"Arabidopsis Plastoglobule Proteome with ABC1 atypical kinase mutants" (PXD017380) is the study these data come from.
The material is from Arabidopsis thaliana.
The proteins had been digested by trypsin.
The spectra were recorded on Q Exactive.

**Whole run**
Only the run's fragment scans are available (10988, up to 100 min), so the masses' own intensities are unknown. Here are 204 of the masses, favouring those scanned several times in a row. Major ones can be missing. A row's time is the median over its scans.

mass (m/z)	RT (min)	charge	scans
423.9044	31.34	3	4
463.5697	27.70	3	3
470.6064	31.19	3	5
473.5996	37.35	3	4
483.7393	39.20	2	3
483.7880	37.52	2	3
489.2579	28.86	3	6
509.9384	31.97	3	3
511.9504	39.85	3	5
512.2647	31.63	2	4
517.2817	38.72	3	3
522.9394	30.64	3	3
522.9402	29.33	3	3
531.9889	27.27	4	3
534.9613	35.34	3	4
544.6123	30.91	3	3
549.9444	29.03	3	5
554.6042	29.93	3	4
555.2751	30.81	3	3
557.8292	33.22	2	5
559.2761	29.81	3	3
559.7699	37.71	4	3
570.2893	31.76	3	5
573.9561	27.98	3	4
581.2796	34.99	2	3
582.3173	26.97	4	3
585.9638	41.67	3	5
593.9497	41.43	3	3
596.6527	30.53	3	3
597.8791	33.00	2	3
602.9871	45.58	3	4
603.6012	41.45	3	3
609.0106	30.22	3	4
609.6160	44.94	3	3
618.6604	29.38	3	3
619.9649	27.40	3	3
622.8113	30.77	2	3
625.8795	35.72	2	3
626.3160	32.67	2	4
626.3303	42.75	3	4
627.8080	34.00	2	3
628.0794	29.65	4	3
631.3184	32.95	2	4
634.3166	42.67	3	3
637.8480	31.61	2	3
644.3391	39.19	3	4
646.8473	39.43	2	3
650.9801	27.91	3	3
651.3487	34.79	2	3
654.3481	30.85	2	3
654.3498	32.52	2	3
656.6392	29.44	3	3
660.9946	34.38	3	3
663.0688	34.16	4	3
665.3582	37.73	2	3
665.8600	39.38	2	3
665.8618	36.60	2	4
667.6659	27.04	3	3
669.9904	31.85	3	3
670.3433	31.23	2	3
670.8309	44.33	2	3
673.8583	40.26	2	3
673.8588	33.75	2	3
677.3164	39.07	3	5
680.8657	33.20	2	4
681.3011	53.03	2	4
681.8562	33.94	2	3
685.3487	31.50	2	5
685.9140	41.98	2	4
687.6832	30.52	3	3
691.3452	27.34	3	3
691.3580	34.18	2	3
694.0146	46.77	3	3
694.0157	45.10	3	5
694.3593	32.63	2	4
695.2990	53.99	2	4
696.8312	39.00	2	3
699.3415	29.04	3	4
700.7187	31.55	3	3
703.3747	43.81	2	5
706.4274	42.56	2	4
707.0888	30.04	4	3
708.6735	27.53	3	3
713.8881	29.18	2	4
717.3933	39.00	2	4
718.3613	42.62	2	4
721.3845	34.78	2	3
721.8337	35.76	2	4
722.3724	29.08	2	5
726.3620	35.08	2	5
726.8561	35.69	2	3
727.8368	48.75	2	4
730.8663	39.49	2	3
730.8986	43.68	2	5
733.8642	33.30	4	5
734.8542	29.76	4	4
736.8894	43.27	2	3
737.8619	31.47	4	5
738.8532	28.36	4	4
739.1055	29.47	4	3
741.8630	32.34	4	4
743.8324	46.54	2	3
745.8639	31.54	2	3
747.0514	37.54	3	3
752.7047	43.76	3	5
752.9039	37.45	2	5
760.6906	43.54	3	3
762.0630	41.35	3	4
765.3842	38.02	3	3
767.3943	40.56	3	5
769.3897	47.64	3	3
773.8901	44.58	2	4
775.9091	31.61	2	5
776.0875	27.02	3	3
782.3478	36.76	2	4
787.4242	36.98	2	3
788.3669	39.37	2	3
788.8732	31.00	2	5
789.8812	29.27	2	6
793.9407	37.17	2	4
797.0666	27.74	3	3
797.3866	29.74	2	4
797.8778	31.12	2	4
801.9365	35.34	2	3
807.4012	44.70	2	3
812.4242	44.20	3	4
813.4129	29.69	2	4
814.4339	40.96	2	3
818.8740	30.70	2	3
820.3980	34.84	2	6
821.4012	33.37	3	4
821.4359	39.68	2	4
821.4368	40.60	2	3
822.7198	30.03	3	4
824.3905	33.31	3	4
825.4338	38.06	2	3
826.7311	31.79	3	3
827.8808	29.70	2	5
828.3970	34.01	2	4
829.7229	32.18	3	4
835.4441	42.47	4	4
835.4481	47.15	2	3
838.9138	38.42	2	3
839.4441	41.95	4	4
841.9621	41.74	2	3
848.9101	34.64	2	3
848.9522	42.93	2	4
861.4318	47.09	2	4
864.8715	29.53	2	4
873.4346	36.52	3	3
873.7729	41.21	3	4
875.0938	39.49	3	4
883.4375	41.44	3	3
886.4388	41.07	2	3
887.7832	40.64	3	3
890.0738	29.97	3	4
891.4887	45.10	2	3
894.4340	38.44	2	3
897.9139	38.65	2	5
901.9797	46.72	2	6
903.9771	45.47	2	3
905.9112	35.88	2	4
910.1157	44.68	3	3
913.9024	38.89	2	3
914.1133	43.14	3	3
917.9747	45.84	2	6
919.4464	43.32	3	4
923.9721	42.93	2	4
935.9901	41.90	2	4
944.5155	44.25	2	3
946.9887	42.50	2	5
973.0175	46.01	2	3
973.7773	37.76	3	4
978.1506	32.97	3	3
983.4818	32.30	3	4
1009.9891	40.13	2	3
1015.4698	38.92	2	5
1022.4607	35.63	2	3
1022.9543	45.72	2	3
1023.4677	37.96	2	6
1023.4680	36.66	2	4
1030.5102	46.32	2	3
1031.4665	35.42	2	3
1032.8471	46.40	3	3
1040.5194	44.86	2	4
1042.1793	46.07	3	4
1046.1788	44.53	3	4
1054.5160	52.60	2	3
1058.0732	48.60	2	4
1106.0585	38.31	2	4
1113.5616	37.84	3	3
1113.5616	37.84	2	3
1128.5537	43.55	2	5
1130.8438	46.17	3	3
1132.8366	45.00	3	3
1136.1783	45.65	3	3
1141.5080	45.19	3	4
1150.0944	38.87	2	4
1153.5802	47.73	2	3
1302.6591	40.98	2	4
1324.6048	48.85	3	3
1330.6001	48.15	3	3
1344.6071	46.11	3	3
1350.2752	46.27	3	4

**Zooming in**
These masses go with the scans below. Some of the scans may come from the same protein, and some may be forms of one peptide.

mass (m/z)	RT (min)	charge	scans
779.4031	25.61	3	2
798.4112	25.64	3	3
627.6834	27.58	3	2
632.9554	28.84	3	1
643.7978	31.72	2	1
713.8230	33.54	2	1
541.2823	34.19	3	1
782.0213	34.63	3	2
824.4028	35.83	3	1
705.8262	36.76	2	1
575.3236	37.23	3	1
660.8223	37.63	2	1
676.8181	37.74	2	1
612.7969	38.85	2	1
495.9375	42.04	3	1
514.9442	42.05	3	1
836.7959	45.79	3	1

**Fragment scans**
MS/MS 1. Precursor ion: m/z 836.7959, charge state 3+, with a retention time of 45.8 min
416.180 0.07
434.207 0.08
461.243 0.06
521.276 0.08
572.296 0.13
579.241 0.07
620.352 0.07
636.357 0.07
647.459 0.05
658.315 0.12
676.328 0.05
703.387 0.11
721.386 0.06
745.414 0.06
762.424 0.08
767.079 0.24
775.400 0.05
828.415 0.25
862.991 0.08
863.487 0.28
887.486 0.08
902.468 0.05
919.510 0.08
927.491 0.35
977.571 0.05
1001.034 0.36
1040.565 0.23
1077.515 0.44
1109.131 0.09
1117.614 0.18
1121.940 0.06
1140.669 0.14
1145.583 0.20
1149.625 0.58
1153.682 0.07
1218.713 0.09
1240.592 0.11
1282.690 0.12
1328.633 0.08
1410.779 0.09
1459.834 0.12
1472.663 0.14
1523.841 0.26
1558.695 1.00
Peak assignments: y4 (572.296), y6 (828.415), y7 (927.491), y8 (1040.565), y10 (1282.690), y11 (1410.779), y12 (1523.841), y12^2+ (762.424), y15^2+ (919.510), y16^2+ (1001.034), y19^2+ (1149.625), y5-CH4SO (636.357), y7-CH4SO (863.487), y12-CH4SO (1459.834), y19-CH4SO^2+ (1117.614), PSIY internal (461.243), PSIYNT internal (676.328)
Rank 1: PIPSIYNTVLQELIVQQHLM[Oxidation]R (prob. 85%); else PIPSIYNTVLQELIVQQH[Oxidation]LMR (prob. 15%)
Source protein: Protein THYLAKOID FORMATION 1, chloroplastic (THF1, Q9SKT0)

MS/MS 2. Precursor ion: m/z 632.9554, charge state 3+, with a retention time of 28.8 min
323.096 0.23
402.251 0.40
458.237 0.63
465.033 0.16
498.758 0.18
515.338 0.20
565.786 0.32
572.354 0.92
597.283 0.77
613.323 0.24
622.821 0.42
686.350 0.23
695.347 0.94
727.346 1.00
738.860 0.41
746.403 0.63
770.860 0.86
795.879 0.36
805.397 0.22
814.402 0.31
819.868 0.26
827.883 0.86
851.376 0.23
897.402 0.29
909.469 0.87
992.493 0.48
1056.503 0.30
Peak assignments: y3 (402.251), y4 (515.338), y5 (572.354), y6 (746.403), y7 (909.469), y8 (1056.503), y9^2+ (597.283), y11^2+ (727.346), y12^2+ (770.860), y13^2+ (827.883), y11-CH4SO^2+ (695.347), y12-CH4SO^2+ (738.860), y13-CH4SO^2+ (795.879)
Rank 1: NQNSPYHM[Oxidation]YC[Propionamide]GIVQR (prob. 90%)
Source protein: NAD(P)H-quinone oxidoreductase subunit S, chloroplastic (ndhS, Q9T0A4)

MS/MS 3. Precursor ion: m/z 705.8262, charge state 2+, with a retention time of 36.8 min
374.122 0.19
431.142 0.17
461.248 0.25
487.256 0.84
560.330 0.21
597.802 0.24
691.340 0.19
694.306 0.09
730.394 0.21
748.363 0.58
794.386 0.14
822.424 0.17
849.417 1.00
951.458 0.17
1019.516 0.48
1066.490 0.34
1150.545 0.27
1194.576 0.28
Peak assignments: y5 (487.256), y7 (691.340), y8 (748.363), y9 (849.417), y11 (1019.516), y12 (1150.545), b3-H2O (374.122), b4-H2O (431.142)
Rank 1: EMMGLTGGFPGGEK (prob. 90%)
Source protein: NAD(P)H-quinone oxidoreductase subunit S, chloroplastic (ndhS, Q9T0A4)

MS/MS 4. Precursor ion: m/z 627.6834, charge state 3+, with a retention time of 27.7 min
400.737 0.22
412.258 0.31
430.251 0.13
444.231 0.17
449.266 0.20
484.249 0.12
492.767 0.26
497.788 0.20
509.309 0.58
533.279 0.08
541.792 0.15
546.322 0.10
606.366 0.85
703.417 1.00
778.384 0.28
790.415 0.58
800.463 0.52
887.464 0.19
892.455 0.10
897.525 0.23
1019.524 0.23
Peak assignments: y4 (412.258), y5 (509.309), y6 (606.366), y7 (703.417), y8 (800.463), y8^2+ (400.737), y9 (897.525), y9^2+ (449.266), y10^2+ (497.788), y11^2+ (546.322), b6 (790.415), b7 (887.464), b7^2+ (444.231), b8^2+ (492.767), b8-NH3^2+ (484.249)
Rank 1: [Carbamidomethyl]-TFIEKNPPPPPPPPPAK (prob. 40%); else TFIEK[Carbamidomethyl]NPPPPPPPPPAK (prob. 30%); else TFIE[Carbamidomethyl]KNPPPPPPPPPAK (prob. 5%)
Source protein: NAD(P)H-quinone oxidoreductase subunit S, chloroplastic (ndhS, Q9T0A4), if the peptide is right

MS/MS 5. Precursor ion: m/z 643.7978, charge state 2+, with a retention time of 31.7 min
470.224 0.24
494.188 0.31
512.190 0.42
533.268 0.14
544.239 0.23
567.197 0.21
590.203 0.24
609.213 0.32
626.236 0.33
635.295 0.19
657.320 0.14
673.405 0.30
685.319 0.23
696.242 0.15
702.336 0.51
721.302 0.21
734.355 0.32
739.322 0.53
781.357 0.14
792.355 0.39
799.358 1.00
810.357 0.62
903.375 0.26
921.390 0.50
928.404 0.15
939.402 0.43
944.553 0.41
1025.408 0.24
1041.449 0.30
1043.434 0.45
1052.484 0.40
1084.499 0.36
Peak assignments: y4 (512.190), y5 (626.236), y6 (739.322), y7 (810.357), y8 (939.402), y9 (1052.484), b8 (928.404), b9 (1043.434), y4-H2O (494.188), y5-NH3 (609.213), y7-H2O (792.355), y8-H2O (921.390), b9-H2O (1025.408)
Rank 1: AYIEALNEDPK with an aluminium ion in place of three protons (+23.958 Da); the site is not settled (prob. 90%)
Source protein: Protein THYLAKOID FORMATION 1, chloroplastic (THF1, Q9SKT0)

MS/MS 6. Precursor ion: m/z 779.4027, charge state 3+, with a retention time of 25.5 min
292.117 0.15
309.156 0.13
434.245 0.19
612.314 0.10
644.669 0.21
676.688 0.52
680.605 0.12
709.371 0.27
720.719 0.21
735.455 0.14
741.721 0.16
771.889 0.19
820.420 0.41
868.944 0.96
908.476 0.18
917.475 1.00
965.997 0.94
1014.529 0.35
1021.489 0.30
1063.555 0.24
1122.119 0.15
Peak assignments: y11 (1021.489), y16^2+ (771.889), y17^2+ (820.420), y18^2+ (868.944), y19^2+ (917.475), y20^2+ (965.997), y21^2+ (1014.529), y21^3+ (676.688), b3 (309.156), y19-H2O^2+ (908.476)
Rank 1: NPPPPPPPPPAKQGSDASAVATDK (prob. 90%)
Source protein: NAD(P)H-quinone oxidoreductase subunit S, chloroplastic (ndhS, Q9T0A4)

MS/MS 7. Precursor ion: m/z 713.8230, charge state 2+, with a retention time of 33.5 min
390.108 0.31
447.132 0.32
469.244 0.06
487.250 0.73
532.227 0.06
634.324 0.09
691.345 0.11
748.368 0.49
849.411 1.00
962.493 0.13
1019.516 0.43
Compared with scan 3, the neutral mass is about 15.99 Da heavier. The peaks in common include that scan's y5, y7, y8, y9 and y11.
Peak assignments: y5 (487.250), y6 (634.324), y7 (691.345), y8 (748.368), y9 (849.411), y10 (962.493), y11 (1019.516), y5-H2O (469.244), b4-H2O (447.132)
Rank 1: EMM[Oxidation]GLTGGFPGGEK (prob. 70%); else EM[Oxidation]MGLTGGFPGGEK (prob. 30%)
Source protein: NAD(P)H-quinone oxidoreductase subunit S, chloroplastic (ndhS, Q9T0A4)

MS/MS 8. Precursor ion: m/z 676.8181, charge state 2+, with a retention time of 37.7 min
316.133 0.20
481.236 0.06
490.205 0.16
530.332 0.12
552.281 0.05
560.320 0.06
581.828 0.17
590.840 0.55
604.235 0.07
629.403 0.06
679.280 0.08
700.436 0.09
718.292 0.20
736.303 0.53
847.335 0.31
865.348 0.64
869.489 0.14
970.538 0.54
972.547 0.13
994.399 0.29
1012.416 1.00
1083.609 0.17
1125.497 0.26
Peak assignments: y5 (679.280), y6 (736.303), y7 (865.348), y8 (1012.416), y9 (1125.497), y3-H2O (490.205), y6-H2O (718.292), y7-H2O (847.335), y8-H2O (994.399)
Rank 1: AGVLFEGGNW[Dioxidation]DR (prob. 35%)
Source protein: NAD(P)H-quinone oxidoreductase subunit S, chloroplastic (ndhS, Q9T0A4), if the peptide is right

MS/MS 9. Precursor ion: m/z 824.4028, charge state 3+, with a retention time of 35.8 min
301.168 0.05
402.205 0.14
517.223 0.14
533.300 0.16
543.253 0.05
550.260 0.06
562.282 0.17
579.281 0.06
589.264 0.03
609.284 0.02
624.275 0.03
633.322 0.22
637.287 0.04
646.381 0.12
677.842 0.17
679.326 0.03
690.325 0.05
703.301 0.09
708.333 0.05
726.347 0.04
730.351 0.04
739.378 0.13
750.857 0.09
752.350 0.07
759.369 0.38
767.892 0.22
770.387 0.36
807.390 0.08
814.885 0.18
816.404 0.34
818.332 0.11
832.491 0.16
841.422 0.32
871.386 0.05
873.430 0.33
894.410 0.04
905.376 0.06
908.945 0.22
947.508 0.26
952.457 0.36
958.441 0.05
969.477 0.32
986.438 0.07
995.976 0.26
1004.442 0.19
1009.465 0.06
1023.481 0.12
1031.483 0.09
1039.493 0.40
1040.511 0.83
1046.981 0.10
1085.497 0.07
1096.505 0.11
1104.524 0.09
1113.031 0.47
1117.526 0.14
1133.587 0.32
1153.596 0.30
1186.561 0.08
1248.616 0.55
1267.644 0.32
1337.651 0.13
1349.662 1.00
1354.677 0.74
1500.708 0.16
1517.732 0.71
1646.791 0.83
Peak assignments: y5 (562.282), y6 (633.322), y7 (770.387), y8 (841.422), y9 (969.477), y10 (1040.511), y11 (1153.596), y12 (1267.644), y13 (1354.677), y13^2+ (677.842), y14 (1517.732), y14^2+ (759.369), y15 (1646.791), y16^2+ (873.430), y17^2+ (908.945), y18^2+ (952.457), y19^2+ (995.976), y20^2+ (1039.493), y21^2+ (1113.031), y22^2+ (1186.561), b7 (726.347), b10 (1117.526), y10-NH3 (1023.481), y13-NH3 (1337.651), y14-NH3 (1500.708), y14-NH3^2+ (750.857), y15-H2O^2+ (814.885), y21-NH3^2+ (1104.524), b5-H2O (550.260), b7-H2O (708.333)
Rank 1: VFFSSSAVEYSNLAQAHATENAK (prob. 99%)
Source protein: Gamma carbonic anhydrase 3, mitochondrial (GAMMACA3, Q94AU7)

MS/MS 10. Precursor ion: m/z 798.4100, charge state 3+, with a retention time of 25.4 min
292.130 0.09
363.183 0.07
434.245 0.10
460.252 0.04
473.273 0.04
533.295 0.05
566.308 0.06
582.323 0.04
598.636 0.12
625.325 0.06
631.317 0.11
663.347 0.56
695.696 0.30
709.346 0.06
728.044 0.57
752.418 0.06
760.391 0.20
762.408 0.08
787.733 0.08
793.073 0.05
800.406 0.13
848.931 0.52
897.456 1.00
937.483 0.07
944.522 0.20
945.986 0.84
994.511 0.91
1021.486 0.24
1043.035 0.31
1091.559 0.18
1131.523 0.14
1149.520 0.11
Compared with scan 6, the neutral mass is about 57.02 Da heavier. The peaks in common include scan 6's y11. Shifted by that mass, divided by the ion's charge: that scan's y16^2+ to 800.406, y17^2+ to 848.931, y18^2+ to 897.456, y19^2+ to 945.986, y20^2+ to 994.511.
Peak assignments: y3 (363.183), y5 (533.295), y8 (762.408), y11 (1021.486), y16^2+ (800.406), y17^2+ (848.931), y18^2+ (897.456), y19^2+ (945.986), y20^2+ (994.511), y21^2+ (1043.035), y21^3+ (695.696), y22^2+ (1091.559), y22^3+ (728.044), y23^3+ (760.391), y12-H2O (1131.523), y19-NH3^2+ (937.483), b3-NH3 (292.130)
Rank 1: NPPPPPPPPPAK[Carbamidomethyl]QGSDASAVATDK (prob. 70%)
Source protein: NAD(P)H-quinone oxidoreductase subunit S, chloroplastic (ndhS, Q9T0A4), if the peptide is right

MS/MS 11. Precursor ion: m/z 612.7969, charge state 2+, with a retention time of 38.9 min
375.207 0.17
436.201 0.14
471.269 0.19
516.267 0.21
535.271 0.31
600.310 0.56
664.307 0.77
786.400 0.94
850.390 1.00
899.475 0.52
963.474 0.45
Peak assignments: y4 (436.201), y5 (535.271), y6 (664.307), y7 (850.390), y8 (963.474), b3 (375.207), y5-CH4SO (471.269), y6-CH4SO (600.310), y8-CH4SO (899.475)
Rank 1: FNLWEVM[Oxidation]GGR (prob. 99%)
Source protein: NAD(P)H-quinone oxidoreductase subunit S, chloroplastic (ndhS, Q9T0A4)

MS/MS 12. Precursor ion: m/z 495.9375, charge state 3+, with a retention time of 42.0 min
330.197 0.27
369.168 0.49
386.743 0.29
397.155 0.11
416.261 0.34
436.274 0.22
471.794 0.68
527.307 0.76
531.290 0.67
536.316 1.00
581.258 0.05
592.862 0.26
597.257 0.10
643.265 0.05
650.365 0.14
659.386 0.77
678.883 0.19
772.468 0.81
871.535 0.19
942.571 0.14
Peak assignments: y4 (416.261), y5 (531.290), y6 (659.386), y6^2+ (330.197), y7 (772.468), y7^2+ (386.743), y8 (871.535), y8^2+ (436.274), y9 (942.571), y9^2+ (471.794), y10^2+ (536.316), y11^2+ (592.862), y12^2+ (650.365), y13^2+ (678.883), y10-H2O^2+ (527.307), b6-H2O (597.257)
Rank 1: EGDIEAVLKDIAGR (prob. 99%)
Source protein: Protein THYLAKOID FORMATION 1, chloroplastic (THF1, Q9SKT0)

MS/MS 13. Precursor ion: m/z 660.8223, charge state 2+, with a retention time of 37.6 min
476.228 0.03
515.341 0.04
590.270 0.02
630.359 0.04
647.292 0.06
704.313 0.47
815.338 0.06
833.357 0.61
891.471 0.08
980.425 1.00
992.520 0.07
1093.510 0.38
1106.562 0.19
Peak assignments: y3 (476.228), y4 (590.270), y5 (647.292), y6 (704.313), y7 (833.357), y8 (980.425), y9 (1093.510), y7-H2O (815.338)
Rank 1: AGVLFEGGNWDR (prob. 99%)
Source protein: NAD(P)H-quinone oxidoreductase subunit S, chloroplastic (ndhS, Q9T0A4)

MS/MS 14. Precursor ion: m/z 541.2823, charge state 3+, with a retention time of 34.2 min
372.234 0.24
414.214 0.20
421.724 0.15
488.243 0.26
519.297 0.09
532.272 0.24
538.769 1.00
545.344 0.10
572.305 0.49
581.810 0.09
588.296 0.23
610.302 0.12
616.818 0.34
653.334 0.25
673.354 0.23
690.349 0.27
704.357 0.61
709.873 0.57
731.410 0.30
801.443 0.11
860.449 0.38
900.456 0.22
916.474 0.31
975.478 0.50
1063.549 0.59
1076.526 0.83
Peak assignments: y5 (572.305), y6 (673.354), y7 (801.443), y8 (916.474), y9 (1063.549), y9^2+ (532.272), y10^2+ (581.810), y12^2+ (704.357)
Rank 1: TLMNVFDKTPNVDK (prob. 99%)
Source protein: Gamma carbonic anhydrase 3, mitochondrial (GAMMACA3, Q94AU7)

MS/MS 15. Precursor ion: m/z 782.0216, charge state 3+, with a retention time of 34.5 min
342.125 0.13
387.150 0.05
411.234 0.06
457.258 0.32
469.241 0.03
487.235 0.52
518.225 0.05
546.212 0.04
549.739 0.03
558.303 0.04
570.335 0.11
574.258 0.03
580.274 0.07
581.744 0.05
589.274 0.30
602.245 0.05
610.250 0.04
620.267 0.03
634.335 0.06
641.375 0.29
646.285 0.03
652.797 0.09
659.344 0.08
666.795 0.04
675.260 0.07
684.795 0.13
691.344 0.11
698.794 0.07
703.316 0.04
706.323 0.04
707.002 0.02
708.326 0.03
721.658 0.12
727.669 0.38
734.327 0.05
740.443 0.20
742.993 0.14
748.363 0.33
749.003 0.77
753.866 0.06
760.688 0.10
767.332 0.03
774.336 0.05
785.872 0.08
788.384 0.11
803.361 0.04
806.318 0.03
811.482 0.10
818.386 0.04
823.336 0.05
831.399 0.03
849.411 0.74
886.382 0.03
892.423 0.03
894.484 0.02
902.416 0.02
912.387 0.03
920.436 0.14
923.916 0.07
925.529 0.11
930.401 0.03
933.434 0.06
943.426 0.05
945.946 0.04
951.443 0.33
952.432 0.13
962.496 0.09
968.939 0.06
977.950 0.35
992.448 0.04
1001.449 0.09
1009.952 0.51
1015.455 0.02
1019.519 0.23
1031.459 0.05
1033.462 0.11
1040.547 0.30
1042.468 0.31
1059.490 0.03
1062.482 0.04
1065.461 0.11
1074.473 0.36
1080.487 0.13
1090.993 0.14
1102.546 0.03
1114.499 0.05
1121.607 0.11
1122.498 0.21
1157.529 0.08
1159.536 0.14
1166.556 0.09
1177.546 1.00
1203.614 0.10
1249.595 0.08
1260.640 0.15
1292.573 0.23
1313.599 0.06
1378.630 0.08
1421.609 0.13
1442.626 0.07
Compared with scan 3, the neutral mass is about 933.41 Da heavier. Shared peaks include that scan's y7, y8, y9 and y11.
Peak assignments: y7 (691.344), y8 (748.363), y9 (849.411), y10 (962.496), y11 (1019.519), y12 (1166.556), y13 (1313.599), y14 (1442.626), y15^2+ (785.872), y17^2+ (923.916), y18^2+ (952.432), y19^2+ (1009.952), y20^2+ (1074.473), y21^3+ (749.003), b7 (774.336), b8 (902.416), b9 (1031.459), b18^2+ (977.950), y5-H2O (469.241), y9-H2O (831.399), y13-CH4SO (1249.595), y14-CH4SO (1378.630), y15-CH4SO^2+ (753.866), y18-CH4SO^2+ (920.436), y18-H2O^2+ (943.426), y19-NH3^2+ (1001.449), y20-CH4SO^2+ (1042.468), y20-H2O^2+ (1065.461), y21-NH3^2+ (1114.499), b18-H2O^2+ (968.939), precursor-CH4SO^3+ (760.688), PEDGFE internal (675.260)
Rank 1: VPEDGFEKEM[Oxidation]M[Oxidation]GLTGGFPGGEK (prob. 99%)
Source protein: NAD(P)H-quinone oxidoreductase subunit S, chloroplastic (ndhS, Q9T0A4)
Looks chimeric with: GGSTGYDNAVALPAGGR [z=2] - y6 (570.335), y7 (641.375), y8 (740.443), y9 (811.482), y10 (925.529), y11 (1040.547), y12 (1203.614), y13 (1260.640)

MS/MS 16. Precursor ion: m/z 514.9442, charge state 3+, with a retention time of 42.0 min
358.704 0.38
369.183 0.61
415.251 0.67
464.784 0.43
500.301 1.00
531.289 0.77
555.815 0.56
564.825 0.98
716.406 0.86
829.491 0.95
Peak assignments: y5 (531.289), y6 (716.406), y6^2+ (358.704), y7 (829.491), y7^2+ (415.251), y8^2+ (464.784), y9^2+ (500.301), y10^2+ (564.825), y10-H2O^2+ (555.815)
Rank 1: EGDIEAVLK[Carbamidomethyl]DIAGR (prob. 40%)
Source protein: Protein THYLAKOID FORMATION 1, chloroplastic (THF1, Q9SKT0), if the peptide is right

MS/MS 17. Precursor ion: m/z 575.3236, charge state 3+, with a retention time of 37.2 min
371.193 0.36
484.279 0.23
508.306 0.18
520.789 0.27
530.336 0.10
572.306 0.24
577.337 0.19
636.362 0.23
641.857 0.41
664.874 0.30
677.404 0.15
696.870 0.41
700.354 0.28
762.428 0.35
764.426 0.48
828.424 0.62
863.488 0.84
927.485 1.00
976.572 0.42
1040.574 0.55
Against scan 1, the neutral mass is about 784.42 Da lighter. The peaks in common include scan 1's y4, y6, y7, y8 and y12^2+.
Peak assignments: y4 (572.306), y5 (700.354), y6 (828.424), y7 (927.485), y8 (1040.574), y8^2+ (520.789), y9^2+ (577.337), y10^2+ (641.857), y12^2+ (762.428), y4-CH4SO (508.306), y6-CH4SO (764.426), y7-CH4SO (863.488), y8-CH4SO (976.572), y11-H2O^2+ (696.870), b11-H2O^2+ (636.362), LQE internal (371.193), LQEL internal (484.279)
Rank 1: TVLQELIVQQHLM[Oxidation]R (prob. 85%); else TVLQELIVQQH[Oxidation]LMR (prob. 15%)
Source protein: Protein THYLAKOID FORMATION 1, chloroplastic (THF1, Q9SKT0)

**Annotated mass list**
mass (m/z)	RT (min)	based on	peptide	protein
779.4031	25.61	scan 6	NPPPPPPPPPAKQGSDASAVATDK	ndhS
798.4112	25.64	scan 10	NPPPPPPPPPAK[Carbamidomethyl]QGSDASAVATDK (uncertain)	ndhS, if the peptide is right
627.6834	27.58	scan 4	[Carbamidomethyl]-TFIEKNPPPPPPPPPAK (only a guess)	ndhS, if the peptide is right
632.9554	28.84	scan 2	NQNSPYHM[Oxidation]YC[Propionamide]GIVQR	ndhS
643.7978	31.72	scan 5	AYIEALNEDPK, carrying an aluminium ion in place of three protons (+23.958 Da) at an undetermined site	THF1
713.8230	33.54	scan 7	EMM[Oxidation]GLTGGFPGGEK (site uncertain)	ndhS
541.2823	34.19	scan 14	TLMNVFDKTPNVDK	GAMMACA3
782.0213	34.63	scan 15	VPEDGFEKEM[Oxidation]M[Oxidation]GLTGGFPGGEK	ndhS
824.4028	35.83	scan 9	VFFSSSAVEYSNLAQAHATENAK	GAMMACA3
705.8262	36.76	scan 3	EMMGLTGGFPGGEK	ndhS
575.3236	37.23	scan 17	TVLQELIVQQHLM[Oxidation]R (site uncertain)	THF1
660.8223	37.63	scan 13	AGVLFEGGNWDR	ndhS
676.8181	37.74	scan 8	AGVLFEGGNW[Dioxidation]DR (only a guess)	ndhS, if the peptide is right
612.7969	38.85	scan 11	FNLWEVM[Oxidation]GGR	ndhS
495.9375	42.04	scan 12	EGDIEAVLKDIAGR	THF1
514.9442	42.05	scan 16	EGDIEAVLK[Carbamidomethyl]DIAGR (only a guess)	THF1, if the peptide is right
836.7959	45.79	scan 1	PIPSIYNTVLQELIVQQHLM[Oxidation]R (site uncertain)	THF1

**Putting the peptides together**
- Scans 1, 5, 12 and 17: 4 peptides of Protein THYLAKOID FORMATION 1, chloroplastic (THF1, Q9SKT0). These scans cover residues 81-101, 139-149 and 177-190 of its 300 residues. Scan 16 may belong here too.
- Scans 2, 3, 6, 7, 11, 13 and 15: 6 peptides of NAD(P)H-quinone oxidoreductase subunit S, chloroplastic (ndhS, Q9T0A4). These scans cover residues 53-62, 106-127, 136-159, 179-193 and 199-210 of its 250 residues. Scans 4, 8 and 10 may belong here too.
- Scans 9 and 14: 2 peptides of Gamma carbonic anhydrase 3, mitochondrial (GAMMACA3, Q94AU7). These scans cover residues 44-57 and 198-220 of its 258 residues.